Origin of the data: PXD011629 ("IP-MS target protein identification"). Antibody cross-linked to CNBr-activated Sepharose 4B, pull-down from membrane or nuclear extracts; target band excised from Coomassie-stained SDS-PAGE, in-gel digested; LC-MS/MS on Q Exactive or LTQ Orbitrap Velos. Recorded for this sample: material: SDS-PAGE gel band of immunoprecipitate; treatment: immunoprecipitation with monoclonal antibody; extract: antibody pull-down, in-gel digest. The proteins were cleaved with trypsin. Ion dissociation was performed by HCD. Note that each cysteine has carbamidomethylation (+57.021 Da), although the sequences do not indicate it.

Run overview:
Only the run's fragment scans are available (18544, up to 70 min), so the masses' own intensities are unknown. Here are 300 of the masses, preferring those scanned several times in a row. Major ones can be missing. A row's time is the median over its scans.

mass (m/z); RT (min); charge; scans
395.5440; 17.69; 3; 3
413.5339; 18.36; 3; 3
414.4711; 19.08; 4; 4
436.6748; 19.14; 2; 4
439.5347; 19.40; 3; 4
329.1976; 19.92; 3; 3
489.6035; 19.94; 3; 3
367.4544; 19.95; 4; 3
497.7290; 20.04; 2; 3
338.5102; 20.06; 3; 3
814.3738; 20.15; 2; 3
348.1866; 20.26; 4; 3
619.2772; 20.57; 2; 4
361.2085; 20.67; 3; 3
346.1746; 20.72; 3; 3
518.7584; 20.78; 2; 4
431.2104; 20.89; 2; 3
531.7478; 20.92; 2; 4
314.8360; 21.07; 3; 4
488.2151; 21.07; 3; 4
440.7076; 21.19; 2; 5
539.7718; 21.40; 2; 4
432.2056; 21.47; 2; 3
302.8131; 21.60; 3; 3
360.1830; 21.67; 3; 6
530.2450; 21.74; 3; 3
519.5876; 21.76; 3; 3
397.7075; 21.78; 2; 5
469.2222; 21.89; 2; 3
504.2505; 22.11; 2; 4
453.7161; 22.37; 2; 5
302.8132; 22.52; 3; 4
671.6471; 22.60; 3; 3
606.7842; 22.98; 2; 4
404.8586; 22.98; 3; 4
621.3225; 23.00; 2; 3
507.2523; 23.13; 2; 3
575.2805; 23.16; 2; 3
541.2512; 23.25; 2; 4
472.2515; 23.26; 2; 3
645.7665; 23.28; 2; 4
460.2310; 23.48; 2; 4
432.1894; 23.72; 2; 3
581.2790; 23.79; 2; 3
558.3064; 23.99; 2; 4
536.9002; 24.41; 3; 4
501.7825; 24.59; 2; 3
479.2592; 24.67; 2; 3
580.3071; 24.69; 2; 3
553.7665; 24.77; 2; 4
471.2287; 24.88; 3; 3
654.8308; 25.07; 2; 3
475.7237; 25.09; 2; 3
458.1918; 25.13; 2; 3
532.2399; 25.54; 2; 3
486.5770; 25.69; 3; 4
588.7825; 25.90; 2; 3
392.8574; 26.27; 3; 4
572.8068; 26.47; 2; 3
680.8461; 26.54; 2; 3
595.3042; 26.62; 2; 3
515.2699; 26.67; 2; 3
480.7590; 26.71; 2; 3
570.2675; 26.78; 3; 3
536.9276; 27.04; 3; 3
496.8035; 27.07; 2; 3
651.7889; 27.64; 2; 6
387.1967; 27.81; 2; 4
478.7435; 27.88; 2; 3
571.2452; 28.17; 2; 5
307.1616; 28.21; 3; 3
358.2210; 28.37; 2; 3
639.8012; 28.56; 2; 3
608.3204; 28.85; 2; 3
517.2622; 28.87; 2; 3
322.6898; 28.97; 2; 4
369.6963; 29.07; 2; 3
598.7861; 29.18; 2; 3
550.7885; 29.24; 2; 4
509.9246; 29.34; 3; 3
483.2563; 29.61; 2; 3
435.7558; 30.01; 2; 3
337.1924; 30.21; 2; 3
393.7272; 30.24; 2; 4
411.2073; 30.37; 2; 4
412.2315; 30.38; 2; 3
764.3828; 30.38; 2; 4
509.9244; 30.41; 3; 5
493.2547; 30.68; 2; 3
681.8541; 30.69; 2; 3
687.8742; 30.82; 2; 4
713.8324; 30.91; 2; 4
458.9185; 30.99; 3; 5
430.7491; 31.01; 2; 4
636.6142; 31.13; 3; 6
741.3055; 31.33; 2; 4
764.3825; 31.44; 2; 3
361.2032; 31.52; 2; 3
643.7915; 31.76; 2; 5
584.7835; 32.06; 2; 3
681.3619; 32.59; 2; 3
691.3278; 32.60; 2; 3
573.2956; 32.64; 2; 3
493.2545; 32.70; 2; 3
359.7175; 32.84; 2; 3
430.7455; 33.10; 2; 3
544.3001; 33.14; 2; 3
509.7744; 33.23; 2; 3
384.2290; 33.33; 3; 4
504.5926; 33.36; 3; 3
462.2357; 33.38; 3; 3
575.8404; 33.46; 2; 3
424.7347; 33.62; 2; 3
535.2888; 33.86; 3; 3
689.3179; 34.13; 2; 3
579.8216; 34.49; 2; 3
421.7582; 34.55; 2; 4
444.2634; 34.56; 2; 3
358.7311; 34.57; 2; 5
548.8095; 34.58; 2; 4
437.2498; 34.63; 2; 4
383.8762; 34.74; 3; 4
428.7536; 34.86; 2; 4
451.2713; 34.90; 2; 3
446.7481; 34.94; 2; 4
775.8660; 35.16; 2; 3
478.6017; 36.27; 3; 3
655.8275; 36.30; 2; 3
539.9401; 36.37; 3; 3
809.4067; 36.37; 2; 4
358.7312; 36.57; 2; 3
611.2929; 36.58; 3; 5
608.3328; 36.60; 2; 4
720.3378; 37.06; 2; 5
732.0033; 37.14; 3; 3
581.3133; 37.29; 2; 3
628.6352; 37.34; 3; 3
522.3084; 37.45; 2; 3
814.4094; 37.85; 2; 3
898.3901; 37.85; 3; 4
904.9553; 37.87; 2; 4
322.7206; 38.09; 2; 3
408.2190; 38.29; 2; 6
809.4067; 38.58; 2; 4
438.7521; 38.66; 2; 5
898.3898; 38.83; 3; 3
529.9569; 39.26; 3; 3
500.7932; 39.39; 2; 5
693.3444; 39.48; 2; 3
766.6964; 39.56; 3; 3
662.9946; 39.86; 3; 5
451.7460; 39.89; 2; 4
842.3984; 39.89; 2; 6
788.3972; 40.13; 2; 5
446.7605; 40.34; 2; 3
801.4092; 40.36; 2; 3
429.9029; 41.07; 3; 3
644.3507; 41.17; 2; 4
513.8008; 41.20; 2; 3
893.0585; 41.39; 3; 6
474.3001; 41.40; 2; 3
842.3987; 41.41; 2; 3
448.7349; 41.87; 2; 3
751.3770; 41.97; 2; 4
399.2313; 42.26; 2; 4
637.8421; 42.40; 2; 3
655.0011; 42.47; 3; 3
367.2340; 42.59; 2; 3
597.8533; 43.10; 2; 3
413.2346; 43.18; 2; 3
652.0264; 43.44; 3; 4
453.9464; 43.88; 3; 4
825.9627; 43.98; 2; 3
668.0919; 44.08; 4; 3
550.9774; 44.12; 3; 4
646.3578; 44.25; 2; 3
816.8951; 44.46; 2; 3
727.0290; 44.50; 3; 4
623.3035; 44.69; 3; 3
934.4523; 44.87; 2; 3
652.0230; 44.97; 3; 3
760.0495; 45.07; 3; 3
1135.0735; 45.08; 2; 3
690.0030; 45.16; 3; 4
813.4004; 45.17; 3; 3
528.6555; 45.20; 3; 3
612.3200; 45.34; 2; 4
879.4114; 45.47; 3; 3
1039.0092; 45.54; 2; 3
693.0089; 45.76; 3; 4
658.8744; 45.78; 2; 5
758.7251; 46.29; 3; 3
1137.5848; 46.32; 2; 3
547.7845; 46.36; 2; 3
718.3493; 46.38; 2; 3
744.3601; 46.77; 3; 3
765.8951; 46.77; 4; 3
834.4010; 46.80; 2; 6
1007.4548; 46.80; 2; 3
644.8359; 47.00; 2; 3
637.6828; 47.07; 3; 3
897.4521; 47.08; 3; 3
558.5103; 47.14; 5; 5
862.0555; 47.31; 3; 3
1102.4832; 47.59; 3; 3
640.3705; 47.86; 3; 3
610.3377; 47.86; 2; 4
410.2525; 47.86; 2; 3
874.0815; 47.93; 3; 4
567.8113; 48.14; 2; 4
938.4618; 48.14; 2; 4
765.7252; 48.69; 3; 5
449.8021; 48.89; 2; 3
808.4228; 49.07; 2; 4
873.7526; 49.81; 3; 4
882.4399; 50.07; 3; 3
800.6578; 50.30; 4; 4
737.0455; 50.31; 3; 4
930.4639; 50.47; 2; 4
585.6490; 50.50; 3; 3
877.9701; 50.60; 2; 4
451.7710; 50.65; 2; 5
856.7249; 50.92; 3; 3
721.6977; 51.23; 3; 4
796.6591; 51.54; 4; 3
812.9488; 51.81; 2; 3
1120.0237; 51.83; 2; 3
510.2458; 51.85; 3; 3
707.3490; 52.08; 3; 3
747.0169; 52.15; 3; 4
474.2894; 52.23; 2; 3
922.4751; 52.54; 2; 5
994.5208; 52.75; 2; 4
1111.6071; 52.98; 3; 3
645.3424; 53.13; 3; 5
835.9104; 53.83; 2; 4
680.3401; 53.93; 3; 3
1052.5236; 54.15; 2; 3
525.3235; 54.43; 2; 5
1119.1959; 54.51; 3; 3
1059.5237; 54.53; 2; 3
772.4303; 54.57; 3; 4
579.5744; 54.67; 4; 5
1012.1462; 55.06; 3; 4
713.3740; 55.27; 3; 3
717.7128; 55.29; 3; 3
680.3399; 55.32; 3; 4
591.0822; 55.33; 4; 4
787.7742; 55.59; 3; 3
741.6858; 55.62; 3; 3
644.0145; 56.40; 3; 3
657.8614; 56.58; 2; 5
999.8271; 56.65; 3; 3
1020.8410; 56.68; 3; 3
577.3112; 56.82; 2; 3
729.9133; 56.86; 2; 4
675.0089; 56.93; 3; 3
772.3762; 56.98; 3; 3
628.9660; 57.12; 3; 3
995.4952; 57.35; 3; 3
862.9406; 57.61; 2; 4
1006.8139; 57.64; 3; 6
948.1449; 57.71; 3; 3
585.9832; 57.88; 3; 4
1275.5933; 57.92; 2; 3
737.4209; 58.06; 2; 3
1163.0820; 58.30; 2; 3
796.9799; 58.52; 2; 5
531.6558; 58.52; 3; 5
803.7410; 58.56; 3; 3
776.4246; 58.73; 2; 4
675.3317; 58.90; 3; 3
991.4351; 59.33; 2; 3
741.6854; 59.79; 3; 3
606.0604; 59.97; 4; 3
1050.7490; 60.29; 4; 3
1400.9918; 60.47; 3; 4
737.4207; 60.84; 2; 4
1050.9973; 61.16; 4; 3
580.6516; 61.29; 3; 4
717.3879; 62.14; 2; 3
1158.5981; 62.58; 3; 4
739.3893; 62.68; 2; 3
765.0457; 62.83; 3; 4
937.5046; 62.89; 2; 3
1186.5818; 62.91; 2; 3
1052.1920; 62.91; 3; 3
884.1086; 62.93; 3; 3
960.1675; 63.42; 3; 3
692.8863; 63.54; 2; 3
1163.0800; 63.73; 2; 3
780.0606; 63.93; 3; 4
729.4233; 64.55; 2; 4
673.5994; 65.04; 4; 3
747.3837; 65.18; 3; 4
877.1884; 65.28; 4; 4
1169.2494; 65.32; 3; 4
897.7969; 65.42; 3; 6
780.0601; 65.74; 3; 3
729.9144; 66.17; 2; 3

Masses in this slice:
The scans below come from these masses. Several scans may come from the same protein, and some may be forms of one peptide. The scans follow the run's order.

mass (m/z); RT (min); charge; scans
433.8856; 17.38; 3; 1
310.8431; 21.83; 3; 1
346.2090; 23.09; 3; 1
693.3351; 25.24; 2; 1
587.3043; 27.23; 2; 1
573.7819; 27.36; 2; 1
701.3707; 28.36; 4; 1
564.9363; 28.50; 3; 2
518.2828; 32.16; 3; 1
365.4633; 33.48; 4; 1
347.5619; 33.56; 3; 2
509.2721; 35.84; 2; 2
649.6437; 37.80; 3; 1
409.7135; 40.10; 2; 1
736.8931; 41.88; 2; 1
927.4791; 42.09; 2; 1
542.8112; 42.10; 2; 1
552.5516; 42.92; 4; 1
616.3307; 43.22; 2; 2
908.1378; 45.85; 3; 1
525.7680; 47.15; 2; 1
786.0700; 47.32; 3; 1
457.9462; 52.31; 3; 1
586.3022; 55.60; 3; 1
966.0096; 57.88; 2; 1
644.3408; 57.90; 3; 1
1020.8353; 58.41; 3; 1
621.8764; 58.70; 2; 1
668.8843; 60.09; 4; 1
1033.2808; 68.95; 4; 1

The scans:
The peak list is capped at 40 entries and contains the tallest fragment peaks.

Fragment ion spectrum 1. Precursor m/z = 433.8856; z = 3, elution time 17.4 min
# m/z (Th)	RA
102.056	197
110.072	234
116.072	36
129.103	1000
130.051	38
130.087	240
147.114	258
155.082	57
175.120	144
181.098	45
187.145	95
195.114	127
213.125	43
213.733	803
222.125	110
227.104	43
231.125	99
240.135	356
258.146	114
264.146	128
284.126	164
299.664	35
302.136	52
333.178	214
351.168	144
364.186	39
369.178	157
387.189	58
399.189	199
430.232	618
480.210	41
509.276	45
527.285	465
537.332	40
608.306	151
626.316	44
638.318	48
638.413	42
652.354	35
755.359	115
Possible identities:
1) EKEKEEPPGEK	very high, 99%
Protein: Mitochondrial inner membrane m-AAA protease component AFG3L2 (AFG3L2, Q9Y4W6, Homo sapiens)
Fragment matches:
102.056	a1
129.103	y1-H2O
130.087	y1-NH3
147.114	y1
155.082	PG internal
195.114	PP internal
227.104	EP internal
240.135	b2-H2O
258.146	b2
264.146	y5 2+
284.126	PGE internal
333.178	y3
369.178	b3-H2O
387.189	b3
430.232	y4
509.276	y5-H2O
527.285	y5
626.316	b5-H2O
638.318	y6-H2O
755.359	b6-H2O

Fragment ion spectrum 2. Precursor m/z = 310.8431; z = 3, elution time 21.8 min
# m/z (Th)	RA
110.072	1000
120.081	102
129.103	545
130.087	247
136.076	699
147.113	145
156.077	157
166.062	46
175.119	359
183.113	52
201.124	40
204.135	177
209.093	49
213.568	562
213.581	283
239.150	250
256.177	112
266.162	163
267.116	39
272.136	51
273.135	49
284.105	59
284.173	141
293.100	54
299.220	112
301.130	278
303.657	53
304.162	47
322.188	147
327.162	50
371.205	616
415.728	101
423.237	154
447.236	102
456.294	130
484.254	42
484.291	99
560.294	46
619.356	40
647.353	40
Possible identities:
1) VRDLYHK	very high, 99%
Protein: Symplekin (SYMPK, Q92797, Homo sapiens)
Fragment matches:
110.072	immonium H
129.103	y1-H2O
130.087	y1-NH3
136.076	immonium Y
147.113	y1
239.150	b2-NH3
256.177	b2
266.162	y2-H2O
272.136	RD internal
273.135	YH-CO internal
284.173	y2
301.130	YH internal
371.205	b3
447.236	y3
456.294	a4
484.291	b4
619.356	a5
647.353	b5

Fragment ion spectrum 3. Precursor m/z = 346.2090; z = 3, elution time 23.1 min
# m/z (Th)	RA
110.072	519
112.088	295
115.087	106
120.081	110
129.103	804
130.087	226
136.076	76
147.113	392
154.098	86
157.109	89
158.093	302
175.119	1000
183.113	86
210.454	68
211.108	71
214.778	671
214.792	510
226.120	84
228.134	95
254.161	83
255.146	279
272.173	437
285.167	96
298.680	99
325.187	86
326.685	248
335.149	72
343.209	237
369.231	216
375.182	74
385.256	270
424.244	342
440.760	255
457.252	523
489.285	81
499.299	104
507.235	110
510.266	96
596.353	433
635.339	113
Possible identities:
1) RQRPNLPR	very high, 99%
Protein: TraB domain-containing protein (TRABD, Q9H4I3, Homo sapiens)
Fragment matches:
112.088	immonium R-NH3
157.109	y1-H2O
158.093	y1-NH3
175.119	y1
228.134	NL internal
254.161	y2-H2O
255.146	y2-NH3
272.173	y2
285.167	b2
298.680	y5 2+
325.187	PNL internal
326.685	b5 2+
385.256	y3
424.244	b3-NH3
440.760	y7 2+
499.299	y4
596.353	y5
635.339	b5-NH3

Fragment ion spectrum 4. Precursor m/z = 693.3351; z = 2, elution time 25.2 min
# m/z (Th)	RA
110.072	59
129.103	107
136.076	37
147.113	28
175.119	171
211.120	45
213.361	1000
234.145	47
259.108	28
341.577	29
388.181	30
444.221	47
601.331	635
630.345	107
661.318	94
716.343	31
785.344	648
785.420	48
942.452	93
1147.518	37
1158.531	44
Possible identities:
1) ARSEPEDPVTER	high, 90%
Protein: Chitobiosyldiphosphodolichol beta-mannosyltransferase (ALG1, Q9BT22, Homo sapiens)
Fragment matches:
175.119	y1
211.120	b2-NH3
388.181	y3-NH3
444.221	b4
601.331	y5
785.344	b7
942.452	y8
1158.531	y10

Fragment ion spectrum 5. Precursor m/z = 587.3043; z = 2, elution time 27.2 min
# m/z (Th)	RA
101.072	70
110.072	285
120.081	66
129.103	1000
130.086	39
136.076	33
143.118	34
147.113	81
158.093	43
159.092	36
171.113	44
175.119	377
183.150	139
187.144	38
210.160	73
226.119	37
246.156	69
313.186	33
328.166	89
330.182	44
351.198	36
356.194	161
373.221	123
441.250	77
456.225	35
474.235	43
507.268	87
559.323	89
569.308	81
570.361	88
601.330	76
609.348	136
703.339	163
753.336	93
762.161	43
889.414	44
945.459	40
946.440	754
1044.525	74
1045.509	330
Possible identities: none found

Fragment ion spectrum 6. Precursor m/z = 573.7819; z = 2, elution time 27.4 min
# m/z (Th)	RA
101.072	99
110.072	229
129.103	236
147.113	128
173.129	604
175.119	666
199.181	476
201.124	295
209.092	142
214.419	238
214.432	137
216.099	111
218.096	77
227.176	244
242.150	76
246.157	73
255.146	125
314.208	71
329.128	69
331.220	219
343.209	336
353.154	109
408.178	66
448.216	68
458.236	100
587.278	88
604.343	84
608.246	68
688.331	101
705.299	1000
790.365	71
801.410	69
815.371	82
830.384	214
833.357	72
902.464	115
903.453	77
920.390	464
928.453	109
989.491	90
Possible identities:
1) LLSQPCASDR	very high, 99%
Protein: von Willebrand factor A domain-containing protein 8 (VWA8, A3KMH1, Homo sapiens)
Fragment matches:
101.072	immonium Q
173.129	LS-CO internal
175.119	y1
199.181	a2
201.124	LS internal
216.099	SQ internal
227.176	b2
314.208	b3
329.128	PCA internal
353.154	y6 2+
408.178	y7-H2O 2+
448.216	y4
608.246	y5
705.299	y6
833.357	y7
920.390	y8

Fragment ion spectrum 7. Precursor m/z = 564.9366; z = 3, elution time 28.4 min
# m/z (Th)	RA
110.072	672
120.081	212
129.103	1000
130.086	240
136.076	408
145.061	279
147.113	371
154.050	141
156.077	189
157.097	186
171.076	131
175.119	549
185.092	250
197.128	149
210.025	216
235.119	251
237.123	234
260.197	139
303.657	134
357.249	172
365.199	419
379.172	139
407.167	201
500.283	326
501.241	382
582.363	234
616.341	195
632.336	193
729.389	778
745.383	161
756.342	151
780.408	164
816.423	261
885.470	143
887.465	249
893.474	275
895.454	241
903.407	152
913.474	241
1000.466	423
Possible identities: unassigned

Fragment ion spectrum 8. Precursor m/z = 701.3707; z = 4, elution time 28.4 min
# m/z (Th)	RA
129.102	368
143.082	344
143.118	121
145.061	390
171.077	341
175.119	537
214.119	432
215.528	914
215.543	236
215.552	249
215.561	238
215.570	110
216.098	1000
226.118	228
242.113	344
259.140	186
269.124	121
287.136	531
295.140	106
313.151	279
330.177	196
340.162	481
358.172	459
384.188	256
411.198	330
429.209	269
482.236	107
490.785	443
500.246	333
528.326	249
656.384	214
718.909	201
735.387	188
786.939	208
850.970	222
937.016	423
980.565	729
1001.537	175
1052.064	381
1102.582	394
Possible identities:
1) SGAAAAAVTTETAQHAQGAKPQVQPQKR	very high, 99%
Protein: Ferrochelatase, mitochondrial (FECH, P22830, Homo sapiens)
Fragment matches:
143.082	AA internal
145.061	b2
175.119	y1
214.119	AAA internal
216.098	b3
226.118	PQ internal
259.140	a4
269.124	b4-H2O
287.136	b4
330.177	a5
340.162	b5-H2O
358.172	b5
411.198	b6-H2O
429.209	b6
482.236	b7-H2O
490.785	y8 2+
500.246	b7
528.326	y4
656.384	y5
735.387	y20 3+
786.939	y14 2+
850.970	y15 2+
937.016	y17 2+
980.565	y8
1001.537	y18 2+
1052.064	y19 2+
1102.582	y20 2+

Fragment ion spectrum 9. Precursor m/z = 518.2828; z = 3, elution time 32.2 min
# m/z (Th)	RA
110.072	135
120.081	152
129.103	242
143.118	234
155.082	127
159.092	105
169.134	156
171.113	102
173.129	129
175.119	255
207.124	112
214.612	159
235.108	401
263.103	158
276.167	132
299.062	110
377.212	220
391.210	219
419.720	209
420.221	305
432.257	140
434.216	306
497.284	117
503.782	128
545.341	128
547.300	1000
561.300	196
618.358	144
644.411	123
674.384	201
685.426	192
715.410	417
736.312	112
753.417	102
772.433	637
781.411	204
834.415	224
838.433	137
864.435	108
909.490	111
Possible identities:
1) RYNIPHGPVVGSTR	very high, 99%
Protein: Emerin (EMD, P50402, Homo sapiens)
Fragment matches:
110.072	immonium H
155.082	GP internal
175.119	y1
276.167	y2
391.210	b6 2+
419.720	b7 2+
420.221	y4
434.216	b3
547.300	b4
618.358	y6
715.410	y7
753.417	a6
772.433	y8
781.411	b6
838.433	b7
909.490	y9

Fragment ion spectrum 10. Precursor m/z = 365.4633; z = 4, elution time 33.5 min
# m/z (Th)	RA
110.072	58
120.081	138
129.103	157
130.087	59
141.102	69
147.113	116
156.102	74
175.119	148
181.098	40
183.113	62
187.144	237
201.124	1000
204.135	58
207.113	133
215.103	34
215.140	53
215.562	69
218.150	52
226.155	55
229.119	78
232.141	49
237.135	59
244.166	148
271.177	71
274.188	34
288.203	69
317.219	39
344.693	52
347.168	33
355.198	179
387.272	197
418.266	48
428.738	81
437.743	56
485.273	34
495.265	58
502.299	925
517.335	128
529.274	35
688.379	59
Possible identities:
1) KPLPDHVSIVEPK	high, 90%
Protein: Small ribosomal subunit protein uS3 (RPS3, P23396, Homo sapiens)
Fragment matches:
110.072	immonium H
129.103	y1-H2O
130.087	y1-NH3
147.113	y1
226.155	b2
244.166	y2
344.693	b6 2+
355.198	y3-H2O
428.738	b8-H2O 2+
437.743	b8 2+
688.379	b6

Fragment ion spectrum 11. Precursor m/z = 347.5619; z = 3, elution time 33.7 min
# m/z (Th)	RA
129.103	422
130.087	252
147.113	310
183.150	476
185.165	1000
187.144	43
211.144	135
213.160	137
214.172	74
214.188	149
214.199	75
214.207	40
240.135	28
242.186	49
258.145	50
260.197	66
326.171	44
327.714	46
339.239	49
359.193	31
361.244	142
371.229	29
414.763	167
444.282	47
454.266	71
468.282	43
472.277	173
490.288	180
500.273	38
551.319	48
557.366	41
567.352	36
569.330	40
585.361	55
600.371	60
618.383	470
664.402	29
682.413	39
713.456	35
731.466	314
Possible identities:
1) LVPLKETIK	very high, 99%
Protein: ATP synthase F(1) complex subunit beta, mitochondrial (ATP5F1B, P06576, Homo sapiens)
Fragment matches:
129.103	y1-H2O
130.087	y1-NH3
147.113	y1
183.150	PL-CO internal
185.165	a2
211.144	PL internal
213.160	b2
240.135	KE-H2O internal
242.186	y2-H2O
258.145	KE internal
260.197	y2
339.239	PLK internal
359.193	KET internal
361.244	y3
371.229	LKE internal
414.763	y7 2+
468.282	PLKE internal
472.277	y4-H2O
490.288	y4
569.330	PLKET internal
600.371	y5-H2O
618.383	y5
682.413	PLKETI internal
713.456	y6-H2O
731.466	y6

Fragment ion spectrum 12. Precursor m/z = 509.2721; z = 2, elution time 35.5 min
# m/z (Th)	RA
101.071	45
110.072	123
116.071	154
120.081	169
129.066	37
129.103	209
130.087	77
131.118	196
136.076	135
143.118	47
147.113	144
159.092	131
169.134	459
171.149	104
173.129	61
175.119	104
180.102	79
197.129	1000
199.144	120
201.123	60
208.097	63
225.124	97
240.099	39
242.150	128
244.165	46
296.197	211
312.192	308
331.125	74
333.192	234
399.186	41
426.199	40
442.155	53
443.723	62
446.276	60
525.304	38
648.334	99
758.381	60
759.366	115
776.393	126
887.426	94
Possible identities:
1) LQQSDIWK	high, 95%
Protein: Heparan sulfate 2-O-sulfotransferase 1 (HS2ST1, Q7LGA3, Homo sapiens)
Fragment matches:
101.071	immonium Q
129.103	y1-H2O
130.087	y1-NH3
147.113	y1
159.092	immonium W
225.124	b2-NH3
242.150	b2
331.125	QSD internal
333.192	y2
443.723	y7-H2O 2+
446.276	y3
648.334	y5
758.381	y6-H2O
759.366	y6-NH3
776.393	y6
887.426	y7-NH3

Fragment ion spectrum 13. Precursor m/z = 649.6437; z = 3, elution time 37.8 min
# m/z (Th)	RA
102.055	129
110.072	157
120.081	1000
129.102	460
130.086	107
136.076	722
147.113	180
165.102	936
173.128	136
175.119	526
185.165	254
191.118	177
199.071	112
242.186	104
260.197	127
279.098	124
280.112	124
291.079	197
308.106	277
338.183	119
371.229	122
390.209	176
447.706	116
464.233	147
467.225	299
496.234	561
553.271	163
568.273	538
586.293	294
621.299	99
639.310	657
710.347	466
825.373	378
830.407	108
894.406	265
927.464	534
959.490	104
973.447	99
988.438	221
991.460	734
Possible identities:
1) LKEIQMSEYDAATYER	very high, 99%
Protein: von Willebrand factor A domain-containing protein 8 (VWA8, A3KMH1, Homo sapiens)
Fragment matches:
102.055	immonium E
136.076	immonium Y
175.119	y1
242.186	b2
371.229	b3
467.225	y3
553.271	b9-NH3 2+
568.273	y4
621.299	y5-H2O
639.310	y5
710.347	y6
825.373	y7
959.490	b8
988.438	y8

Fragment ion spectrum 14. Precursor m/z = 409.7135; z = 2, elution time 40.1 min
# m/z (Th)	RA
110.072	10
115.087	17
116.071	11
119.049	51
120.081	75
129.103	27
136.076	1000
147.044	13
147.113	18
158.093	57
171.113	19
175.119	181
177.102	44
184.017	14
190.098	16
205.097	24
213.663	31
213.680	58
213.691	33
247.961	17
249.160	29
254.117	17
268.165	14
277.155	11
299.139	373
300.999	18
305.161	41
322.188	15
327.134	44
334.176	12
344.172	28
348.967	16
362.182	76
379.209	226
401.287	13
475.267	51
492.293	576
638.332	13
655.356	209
Possible identities: unassigned

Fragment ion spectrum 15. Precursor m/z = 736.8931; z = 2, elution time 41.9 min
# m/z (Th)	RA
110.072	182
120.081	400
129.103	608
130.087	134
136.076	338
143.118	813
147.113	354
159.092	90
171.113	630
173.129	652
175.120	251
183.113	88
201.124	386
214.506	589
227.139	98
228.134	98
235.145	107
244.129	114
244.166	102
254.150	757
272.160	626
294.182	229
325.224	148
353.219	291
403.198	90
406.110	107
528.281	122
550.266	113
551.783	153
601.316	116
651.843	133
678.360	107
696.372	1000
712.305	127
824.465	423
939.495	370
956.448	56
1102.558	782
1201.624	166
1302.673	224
Possible identities:
1) AVTVYDKPASFFK	very high, 99%
Protein: Chitobiosyldiphosphodolichol beta-mannosyltransferase (ALG1, Q9BT22, Homo sapiens) (or a close relative)
Fragment matches:
120.081	immonium F
129.103	y1-H2O
130.087	y1-NH3
136.076	immonium Y
143.118	a2
147.113	y1
171.113	b2
173.129	VT-CO internal
183.113	VT-H2O internal
201.124	VT internal
244.129	DK internal
244.166	a3
254.150	b3-H2O
272.160	b3
294.182	y2
353.219	b4-H2O
403.198	PASF internal
528.281	y4
550.266	PASFF internal
551.783	y9 2+
601.316	y10 2+
651.843	y11 2+
678.360	y6-H2O
696.372	y6
824.465	y7
939.495	y8
1102.558	y9
1201.624	y10
1302.673	y11

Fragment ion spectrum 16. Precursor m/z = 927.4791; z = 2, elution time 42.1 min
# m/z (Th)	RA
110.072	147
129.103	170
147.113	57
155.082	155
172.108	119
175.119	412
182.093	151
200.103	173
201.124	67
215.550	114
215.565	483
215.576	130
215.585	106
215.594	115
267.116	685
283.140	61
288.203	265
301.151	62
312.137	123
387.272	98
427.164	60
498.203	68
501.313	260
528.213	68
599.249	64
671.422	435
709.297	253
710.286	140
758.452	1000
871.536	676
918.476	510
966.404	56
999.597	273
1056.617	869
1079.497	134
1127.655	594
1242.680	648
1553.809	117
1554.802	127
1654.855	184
Possible identities:
1) DCERDLLPPSGLNVLR	high, 90%
Protein: Sushi, nidogen and EGF-like domain-containing protein 1 isoform X1 (sned1, A0ACD6B5H9, Danio rerio)
Fragment matches:
175.119	y1
288.203	y2
387.272	y3
501.313	y4
671.422	y6
758.452	y7
918.476	precursor-H2O 2+
1079.497	b9-NH3

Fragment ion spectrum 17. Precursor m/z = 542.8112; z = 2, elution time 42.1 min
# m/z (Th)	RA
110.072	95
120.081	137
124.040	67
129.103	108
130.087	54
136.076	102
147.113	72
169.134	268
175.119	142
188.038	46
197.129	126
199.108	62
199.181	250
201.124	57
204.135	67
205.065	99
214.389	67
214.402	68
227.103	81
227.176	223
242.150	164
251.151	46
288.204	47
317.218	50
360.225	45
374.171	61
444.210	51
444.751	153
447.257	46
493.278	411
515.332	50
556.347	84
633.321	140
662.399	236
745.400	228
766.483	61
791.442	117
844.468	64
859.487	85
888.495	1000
Possible identities:
1) VPPEFLVQR	very high, 99%
Protein: Mannosyl-oligosaccharide glucosidase (MOGS, Q13724, Homo sapiens)
Fragment matches:
120.081	immonium F
169.134	a2
175.119	y1
197.129	b2
199.108	PE-CO internal
227.103	PE internal
374.171	PEF internal
444.751	y7 2+
493.278	y8 2+
515.332	y4
662.399	y5
791.442	y6
888.495	y7
Apparently also in the isolation window: ILIIGESGVGK/2 at m/z 543.33, with y1 147.113, y2 204.135, b2 227.176, y4 360.225, y5 447.257, y7 633.321, y9 859.487

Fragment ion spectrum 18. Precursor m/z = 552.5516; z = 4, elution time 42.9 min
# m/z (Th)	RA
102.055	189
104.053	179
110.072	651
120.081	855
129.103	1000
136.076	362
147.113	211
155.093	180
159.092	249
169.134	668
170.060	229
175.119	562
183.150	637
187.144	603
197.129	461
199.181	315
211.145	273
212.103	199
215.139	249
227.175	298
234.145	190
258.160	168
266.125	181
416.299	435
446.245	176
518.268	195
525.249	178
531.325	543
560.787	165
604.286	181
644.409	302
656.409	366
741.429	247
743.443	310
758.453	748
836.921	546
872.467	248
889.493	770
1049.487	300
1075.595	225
Possible identities:
1) VPPIKPNAGEESVMNLDKLR	high, 90%
Protein: Succinate dehydrogenase [ubiquinone] flavoprotein subunit, mitochondrial (SDHA, P31040, Homo sapiens)
Fragment matches:
102.055	immonium E
104.053	immonium M
169.134	a2
175.119	y1
197.129	b2
416.299	y3
531.325	y4
644.409	y5
741.429	y6-NH3
758.453	y6
836.921	y15 2+
872.467	y7-NH3
889.493	y7
1075.595	y9

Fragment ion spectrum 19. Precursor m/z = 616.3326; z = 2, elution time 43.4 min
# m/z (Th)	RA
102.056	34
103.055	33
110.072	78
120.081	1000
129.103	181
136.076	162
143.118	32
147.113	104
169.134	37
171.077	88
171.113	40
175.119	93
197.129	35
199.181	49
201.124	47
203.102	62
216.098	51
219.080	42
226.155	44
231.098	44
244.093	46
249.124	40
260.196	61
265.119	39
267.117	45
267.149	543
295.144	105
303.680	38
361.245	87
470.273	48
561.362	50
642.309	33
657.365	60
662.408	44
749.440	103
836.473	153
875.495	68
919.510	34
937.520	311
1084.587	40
Possible identities:
1) FFTSSTSLTLK	very high, 99%
Protein: Nuclear pore complex protein Nup88 (NUP88, Q99567, Homo sapiens)
Fragment matches:
120.081	immonium F
129.103	y1-H2O
147.113	y1
201.124	SL internal
249.124	FT internal
260.196	y2
267.149	a2
295.144	b2
361.245	y3
561.362	y5
662.408	y6
749.440	y7
836.473	y8
919.510	y9-H2O
937.520	y9
1084.587	y10

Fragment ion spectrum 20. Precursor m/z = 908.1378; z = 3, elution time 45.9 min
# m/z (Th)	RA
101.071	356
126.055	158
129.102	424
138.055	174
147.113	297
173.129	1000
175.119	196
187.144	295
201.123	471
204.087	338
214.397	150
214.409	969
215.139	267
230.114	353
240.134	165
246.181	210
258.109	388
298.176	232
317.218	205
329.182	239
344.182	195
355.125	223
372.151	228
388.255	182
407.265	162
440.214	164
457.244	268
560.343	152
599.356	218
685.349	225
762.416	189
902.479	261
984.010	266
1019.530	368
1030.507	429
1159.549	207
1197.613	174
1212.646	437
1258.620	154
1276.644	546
Possible identities:
1) SLQENIAYGLTQKPTM(ox)EEITAAAVK	high, 90%
Protein: Antigen peptide transporter 1 (TAP1, Q03518, Homo sapiens)
Fragment matches:
101.071	immonium Q
129.102	y1-H2O
147.113	y1
173.129	a2
187.144	LT-CO internal
201.123	b2
215.139	LT internal
230.114	TQ internal
246.181	y2
258.109	QE internal
317.218	y3
329.182	b3
344.182	EIT internal
372.151	QEN internal
388.255	y4
440.214	b4-H2O
560.343	y6
685.349	b6
902.479	y17 2+
984.010	y18 2+
1019.530	y19 2+
1197.613	y22 2+
1212.646	y12-CH4SO
1276.644	y12

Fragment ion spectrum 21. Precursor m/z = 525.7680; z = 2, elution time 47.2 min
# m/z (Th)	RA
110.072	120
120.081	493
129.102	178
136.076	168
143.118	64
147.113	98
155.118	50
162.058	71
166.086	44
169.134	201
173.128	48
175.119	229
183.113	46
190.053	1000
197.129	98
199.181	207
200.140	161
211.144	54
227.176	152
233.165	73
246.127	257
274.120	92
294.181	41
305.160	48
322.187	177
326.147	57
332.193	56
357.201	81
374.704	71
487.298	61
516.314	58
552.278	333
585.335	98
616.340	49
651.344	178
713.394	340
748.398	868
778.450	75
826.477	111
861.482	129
Possible identities:
1) (ac)-M(ox)IPVTEFR	very high, 99%
Protein: Volume-regulated anion channel subunit LRRC8C (LRRC8C, Q8TDW0, Homo sapiens)
Fragment matches:
120.081	immonium F
162.058	a1
169.134	PV-CO internal
175.119	y1
190.053	b1
197.129	PV internal
211.144	IP internal
305.160	y2-NH3
322.187	y2
374.704	y6 2+
552.278	y4
651.344	y5
748.398	y6
861.482	y7

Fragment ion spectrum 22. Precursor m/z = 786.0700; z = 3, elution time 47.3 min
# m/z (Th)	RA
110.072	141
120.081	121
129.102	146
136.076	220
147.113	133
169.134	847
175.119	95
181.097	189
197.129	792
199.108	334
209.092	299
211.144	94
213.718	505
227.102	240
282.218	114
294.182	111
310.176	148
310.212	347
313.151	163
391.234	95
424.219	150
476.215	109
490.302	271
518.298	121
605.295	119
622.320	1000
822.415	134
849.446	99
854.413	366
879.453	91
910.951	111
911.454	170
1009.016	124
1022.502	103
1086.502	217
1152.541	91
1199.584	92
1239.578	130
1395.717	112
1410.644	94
Possible identities:
1) EPIPVLPTVHYNM(ox)GGIPTNYK	very high, 99%
Protein: Succinate dehydrogenase [ubiquinone] flavoprotein subunit, mitochondrial (SDHA, P31040, Homo sapiens)
Fragment matches:
110.072	immonium H
129.102	y1-H2O
136.076	immonium Y
147.113	y1
169.134	PV-CO internal
197.129	PV internal
199.108	a2
209.092	b2-H2O
211.144	PI internal
227.102	b2
310.176	y2
310.212	IPV internal
313.151	PTN internal
424.219	y3
476.215	PTNY internal
518.298	b5-H2O
605.295	y5-NH3
622.320	y5
822.415	y15-CH4SO 2+
849.446	y8
854.413	y15 2+
910.951	y16 2+
911.454	y16 2+ isotope
1009.016	y18 2+
1410.644	y12

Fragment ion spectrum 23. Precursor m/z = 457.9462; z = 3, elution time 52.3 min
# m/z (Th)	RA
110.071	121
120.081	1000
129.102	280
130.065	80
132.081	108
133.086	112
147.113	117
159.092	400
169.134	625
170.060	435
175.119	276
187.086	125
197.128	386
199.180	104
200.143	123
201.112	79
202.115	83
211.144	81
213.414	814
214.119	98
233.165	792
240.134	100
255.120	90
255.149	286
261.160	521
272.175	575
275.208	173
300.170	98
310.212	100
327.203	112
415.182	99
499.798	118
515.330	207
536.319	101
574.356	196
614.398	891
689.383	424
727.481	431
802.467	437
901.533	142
Possible identities:
1) FLIPVLN(deam)GLEKK	very high, 99%
Protein: Symplekin (SYMPK, Q92797, Homo sapiens)
Fragment matches:
120.081	immonium F
129.102	y1-H2O
147.113	y1
233.165	a2
261.160	b2
275.208	y2
310.212	IPV internal
415.182	N(deam)GLE internal
499.798	y9 2+
574.356	y5
689.383	y6
802.467	y7
901.533	y8

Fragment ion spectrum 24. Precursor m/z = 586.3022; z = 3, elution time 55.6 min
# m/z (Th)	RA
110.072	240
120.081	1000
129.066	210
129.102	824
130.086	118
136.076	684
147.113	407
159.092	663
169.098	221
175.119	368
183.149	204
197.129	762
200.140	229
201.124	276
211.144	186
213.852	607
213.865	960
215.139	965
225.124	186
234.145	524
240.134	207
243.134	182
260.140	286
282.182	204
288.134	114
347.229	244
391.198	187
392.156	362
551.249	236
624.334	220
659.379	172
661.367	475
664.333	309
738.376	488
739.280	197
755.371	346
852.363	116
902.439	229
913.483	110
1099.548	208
Possible identities:
1) EITWKDFVNNYLSK	very high, 99%
Protein: Mitochondrial inner membrane m-AAA protease component AFG3L2 (AFG3L2, Q9Y4W6, Homo sapiens)
Fragment matches:
120.081	immonium F
129.102	y1-H2O
130.086	y1-NH3
136.076	immonium Y
147.113	y1
159.092	immonium W
201.124	LS internal
215.139	a2
225.124	b2-H2O
234.145	y2
243.134	b2
260.140	TW-CO internal
288.134	TW internal
347.229	y3
391.198	KDF internal
392.156	NNY internal
624.334	y5
738.376	y6
755.371	b6-H2O
902.439	b7-H2O
1099.548	y9

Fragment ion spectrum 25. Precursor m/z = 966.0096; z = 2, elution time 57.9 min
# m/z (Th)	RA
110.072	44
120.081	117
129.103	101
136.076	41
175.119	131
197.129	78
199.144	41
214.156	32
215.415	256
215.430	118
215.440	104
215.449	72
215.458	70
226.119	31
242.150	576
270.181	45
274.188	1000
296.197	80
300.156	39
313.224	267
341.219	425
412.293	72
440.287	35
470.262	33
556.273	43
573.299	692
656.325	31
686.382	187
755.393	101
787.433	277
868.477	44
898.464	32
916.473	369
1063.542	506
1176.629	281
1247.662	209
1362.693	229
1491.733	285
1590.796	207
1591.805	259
Possible identities:
1) AGLVVEDALFETLPSDVR	very high, 99%
Protein: Volume-regulated anion channel subunit LRRC8C (LRRC8C, Q8TDW0, Homo sapiens)
Fragment matches:
120.081	immonium F
175.119	y1
199.144	VV internal
214.156	a3
242.150	b3
270.181	GLV internal
274.188	y2
300.156	DAL internal
313.224	a4
341.219	b4
412.293	a5
440.287	b5
556.273	y5-NH3
573.299	y5
686.382	y6
755.393	b8
787.433	y7
868.477	b9
898.464	y8-H2O
916.473	y8
1063.542	y9
1176.629	y10
1247.662	y11
1362.693	y12
1491.733	y13
1590.796	y14
1591.805	y14 isotope

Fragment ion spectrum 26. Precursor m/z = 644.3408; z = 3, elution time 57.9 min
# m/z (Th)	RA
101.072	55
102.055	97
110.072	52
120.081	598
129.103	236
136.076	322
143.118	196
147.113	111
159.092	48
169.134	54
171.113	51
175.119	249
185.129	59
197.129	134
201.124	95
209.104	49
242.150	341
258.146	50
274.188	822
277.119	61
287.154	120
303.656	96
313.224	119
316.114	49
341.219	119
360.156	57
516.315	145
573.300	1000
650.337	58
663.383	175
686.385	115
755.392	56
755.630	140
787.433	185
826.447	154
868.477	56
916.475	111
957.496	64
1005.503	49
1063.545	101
Same neutral mass as scan 25, in a different charge state and at about the same time. The peaks in common include that scan's b9, y1, y2, y5, y6, y7, y8 and y9.
Possible identities:
1) AGLVVEDALFETLPSDVR	very high, 99%
Protein: Volume-regulated anion channel subunit LRRC8C (LRRC8C, Q8TDW0, Homo sapiens)
Fragment matches:
101.072	a2
102.055	immonium E
120.081	immonium F
143.118	GL-CO internal
171.113	GL internal
175.119	y1
185.129	AL internal
242.150	b3
274.188	y2
277.119	FE internal
287.154	y5 2+
313.224	a4
316.114	EDA internal
341.219	b4
573.300	y5
686.385	y6
755.392	b8
787.433	y7
868.477	b9
916.475	y8
1063.545	y9

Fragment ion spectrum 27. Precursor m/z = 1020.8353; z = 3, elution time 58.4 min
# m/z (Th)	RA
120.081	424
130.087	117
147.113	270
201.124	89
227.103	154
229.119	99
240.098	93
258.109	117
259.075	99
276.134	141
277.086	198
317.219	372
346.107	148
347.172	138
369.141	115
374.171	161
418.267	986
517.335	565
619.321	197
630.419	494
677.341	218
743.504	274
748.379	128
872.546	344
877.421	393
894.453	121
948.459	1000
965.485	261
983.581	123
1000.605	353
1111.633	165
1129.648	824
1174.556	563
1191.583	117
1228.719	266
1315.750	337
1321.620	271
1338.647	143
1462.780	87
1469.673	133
Possible identities:
1) QFAPIHAEAPEFMEM(ox)SVEQEILVTGIK	high, 90%
2) QFAPIHAEAPEFM(ox)EMSVEQEILVTGIK	very low, 5%
Too few site-determining ions to place the modification firmly.
Protein: ATP synthase F(1) complex subunit beta, mitochondrial (ATP5F1B, P06576, Homo sapiens)
Fragment matches, assuming the first:
120.081	immonium F
130.087	y1-NH3
147.113	y1
201.124	y4-NH3 2+
227.103	PE internal
229.119	VE internal
240.098	EQ-H2O internal
258.109	EQ internal
259.075	EM(ox)-H2O internal
276.134	b2
277.086	EM(ox) internal
317.219	y3
347.172	b3
374.171	PEF internal
418.267	y4
517.335	y5
619.321	PIHAEA internal
630.419	y6
677.341	b6-NH3
743.504	y7
748.379	b7-NH3
872.546	y8
877.421	b8-NH3
894.453	b8
948.459	b9-NH3
965.485	b9
983.581	y9-NH3
1000.605	y9
1111.633	y10-H2O
1129.648	y10
1174.556	b11-NH3
1191.583	b11
1228.719	y11
1315.750	y12
1321.620	b12-NH3
1338.647	b12
1462.780	y13

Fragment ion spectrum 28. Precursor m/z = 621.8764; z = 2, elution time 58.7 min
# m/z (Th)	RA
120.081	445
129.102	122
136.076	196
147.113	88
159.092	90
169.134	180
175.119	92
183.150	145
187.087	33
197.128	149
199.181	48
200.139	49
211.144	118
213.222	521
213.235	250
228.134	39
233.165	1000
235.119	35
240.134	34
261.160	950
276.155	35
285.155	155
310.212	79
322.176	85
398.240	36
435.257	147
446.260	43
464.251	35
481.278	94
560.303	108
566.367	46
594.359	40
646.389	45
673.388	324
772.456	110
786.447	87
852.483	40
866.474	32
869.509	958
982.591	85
Compared with scan 23, this peptide measures about 129.08 Da lighter. Shared peaks include that scan's b2 and y1. Moved by the same mass, divided by the ion's charge: scan 23's y6 to 560.303 (y5 here), y7 to 673.388 (y6 here), y8 to 772.456 (y7 here), y9 2+ to 435.257 (y8 2+ here).
Possible identities:
1) FLIPVLNGLEK	moderate, 80%
2) FLIPVINGLEK	very low, 20%
Mass alone cannot separate the I and L versions.
Protein: Symplekin (SYMPK, Q92797, Homo sapiens)
Fragment matches, assuming the first:
120.081	immonium F
129.102	y1-H2O
147.113	y1
169.134	PV-CO internal
183.150	IP-CO internal
197.128	PV internal
200.139	LN-CO internal
211.144	IP internal
228.134	LN internal
233.165	a2
261.160	b2
276.155	y2
285.155	LNG internal
310.212	IPV internal
398.240	LNGL internal
435.257	y8 2+
446.260	y4
481.278	PVLNG internal
560.303	y5
594.359	PVLNGL internal
673.388	y6
772.456	y7
852.483	y8-NH3
869.509	y8
982.591	y9

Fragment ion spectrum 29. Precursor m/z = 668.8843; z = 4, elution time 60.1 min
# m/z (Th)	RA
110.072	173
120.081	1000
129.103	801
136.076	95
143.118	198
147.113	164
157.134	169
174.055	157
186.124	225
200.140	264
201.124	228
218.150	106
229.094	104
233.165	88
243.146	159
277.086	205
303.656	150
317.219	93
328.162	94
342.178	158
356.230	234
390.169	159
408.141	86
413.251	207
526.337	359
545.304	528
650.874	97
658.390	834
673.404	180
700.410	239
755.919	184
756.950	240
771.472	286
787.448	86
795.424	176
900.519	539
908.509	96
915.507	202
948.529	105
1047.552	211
Possible identities:
1) GGKIGLFGGAGVGKTVLIM(ox)ELINNVAK	very high, 99%
Protein: ATP synthase F(1) complex subunit beta, mitochondrial (ATP5F1B, P06576, Homo sapiens) (or a close relative)
Fragment matches:
120.081	immonium F
129.103	y1-H2O
147.113	y1
186.124	GK internal
200.140	y2-H2O
201.124	y2-NH3
218.150	y2
229.094	NN internal
243.146	b3
277.086	M(ox)E internal
317.219	y3
328.162	NNV internal
342.178	INN internal
356.230	b4
390.169	IM(ox)E internal
413.251	b5
526.337	b6
545.304	y5
650.874	b15 2+
658.390	y6
673.404	b7
700.410	b16 2+
756.950	b17 2+
771.472	y7
787.448	b9
900.519	y8
915.507	b11
1047.552	y9

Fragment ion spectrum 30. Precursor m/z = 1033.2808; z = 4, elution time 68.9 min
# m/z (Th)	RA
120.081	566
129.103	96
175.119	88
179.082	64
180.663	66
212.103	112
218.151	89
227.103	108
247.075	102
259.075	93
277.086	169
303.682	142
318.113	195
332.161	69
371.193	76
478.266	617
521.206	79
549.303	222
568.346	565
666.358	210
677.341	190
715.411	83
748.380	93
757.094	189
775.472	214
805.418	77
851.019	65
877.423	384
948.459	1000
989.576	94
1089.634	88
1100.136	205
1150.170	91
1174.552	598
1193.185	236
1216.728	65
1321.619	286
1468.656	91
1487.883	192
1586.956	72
Against scan 27, the neutral mass is about 1069.61 Da heavier. Shifted by that mass: scan 27's y1 to 1216.728 (y11 here), y4 to 1487.883 (y14 here), y5 to 1586.956 (y15 here).
Possible identities:
1) QFAPIHAEAPEFM(ox)EMSVEQEILVTGIKVVDLLAPYAK	low, 55%
2) QFAPIHAEAPEFMEM(ox)SVEQEILVTGIKVVDLLAPYAK	very low, 35%
Too few site-determining ions to place the modification firmly.
Protein: ATP synthase F(1) complex subunit beta, mitochondrial (ATP5F1B, P06576, Homo sapiens)
Fragment matches, assuming the first:
120.081	immonium F
129.103	y1-H2O
218.151	y2
227.103	PE internal
259.075	M(ox)E-H2O internal
277.086	M(ox)E internal
332.161	APY internal
371.193	QEI internal
478.266	y4
521.206	PEFM(ox) internal
549.303	y5
677.341	b6-NH3
748.380	b7-NH3
775.472	y7
877.423	b8-NH3
948.459	b9-NH3
989.576	y9
1100.136	y20 2+
1174.552	b11-NH3
1193.185	y22 2+
1216.728	y11
1321.619	b12-NH3
1468.656	b13-NH3
1487.883	y14
1586.956	y15

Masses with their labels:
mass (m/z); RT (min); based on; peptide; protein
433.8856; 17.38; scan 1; EKEKEEPPGEK; AFG3L2
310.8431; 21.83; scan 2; VRDLYHK; SYMPK
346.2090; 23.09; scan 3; RQRPNLPR; TRABD
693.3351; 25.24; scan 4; ARSEPEDPVTER; ALG1
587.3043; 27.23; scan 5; unlabelled; -
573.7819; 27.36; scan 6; LLSQPCASDR; VWA8
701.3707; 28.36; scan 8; SGAAAAAVTTETAQHAQGAKPQVQPQKR; FECH
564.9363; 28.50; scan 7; unlabelled; -
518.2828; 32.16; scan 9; RYNIPHGPVVGSTR; EMD
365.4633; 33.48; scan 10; KPLPDHVSIVEPK; RPS3
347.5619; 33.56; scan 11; LVPLKETIK; ATP5F1B
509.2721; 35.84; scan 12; LQQSDIWK; HS2ST1
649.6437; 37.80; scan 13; LKEIQMSEYDAATYER; VWA8
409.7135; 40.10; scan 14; unlabelled; -
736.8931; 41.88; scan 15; AVTVYDKPASFFK; ALG1 (or a close relative)
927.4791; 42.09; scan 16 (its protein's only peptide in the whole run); DCERDLLPPSGLNVLR; sned1 (rests on one peptide)
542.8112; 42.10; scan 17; VPPEFLVQR; MOGS
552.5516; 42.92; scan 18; VPPIKPNAGEESVMNLDKLR; SDHA
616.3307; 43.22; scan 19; FFTSSTSLTLK; NUP88
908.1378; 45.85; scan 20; SLQENIAYGLTQKPTM(ox)EEITAAAVK; TAP1
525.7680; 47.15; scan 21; (ac)-M(ox)IPVTEFR; LRRC8C
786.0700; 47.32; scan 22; EPIPVLPTVHYNM(ox)GGIPTNYK; SDHA
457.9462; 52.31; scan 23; FLIPVLN(deam)GLEKK; SYMPK
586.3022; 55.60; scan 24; EITWKDFVNNYLSK; AFG3L2
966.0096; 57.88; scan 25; AGLVVEDALFETLPSDVR; LRRC8C
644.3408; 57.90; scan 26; AGLVVEDALFETLPSDVR; LRRC8C
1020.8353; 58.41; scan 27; QFAPIHAEAPEFMEM(ox)SVEQEILVTGIK (site uncertain); ATP5F1B
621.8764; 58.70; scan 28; FLIPVLNGLEK (I or L uncertain); SYMPK
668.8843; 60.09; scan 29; GGKIGLFGGAGVGKTVLIM(ox)ELINNVAK; ATP5F1B (or a close relative)
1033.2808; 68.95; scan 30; QFAPIHAEAPEFM(ox)EMSVEQEILVTGIKVVDLLAPYAK (site uncertain); ATP5F1B

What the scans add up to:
- Scans 1 and 24: 2 peptides of Mitochondrial inner membrane m-AAA protease component AFG3L2 (AFG3L2, Q9Y4W6, Homo sapiens). These scans cover residues 169-182 and 784-794 of its 797 residues.
- Scans 2, 23 and 28: 3 peptides of Symplekin (SYMPK, Q92797, Homo sapiens). These scans cover residues 877-883 and 890-901 of its 1274 residues.
- Scans 4 and 15: 2 peptides of Chitobiosyldiphosphodolichol beta-mannosyltransferase (ALG1, Q9BT22, Homo sapiens). These scans cover residues 211-223 and 246-257 of its 464 residues. 1 of the peptides could also come from a close relative.
- Scans 6 and 13: 2 peptides of von Willebrand factor A domain-containing protein 8 (VWA8, A3KMH1, Homo sapiens). These scans cover residues 411-420 and 1627-1642 of its 1905 residues.
- Scans 11, 27, 29 and 30: 4 peptides of ATP synthase F(1) complex subunit beta, mitochondrial (ATP5F1B, P06576, Homo sapiens). These scans cover residues 162-225 and 481-489 of its 529 residues. 1 of the peptides could also come from a close relative.
- Scans 18 and 22: 2 peptides of Succinate dehydrogenase [ubiquinone] flavoprotein subunit, mitochondrial (SDHA, P31040, Homo sapiens). These scans cover residues 398-418 and 481-500 of its 664 residues.
- Scans 21, 25 and 26: 2 peptides of Volume-regulated anion channel subunit LRRC8C (LRRC8C, Q8TDW0, Homo sapiens). These scans cover residues 1-8 and 780-797 of its 803 residues.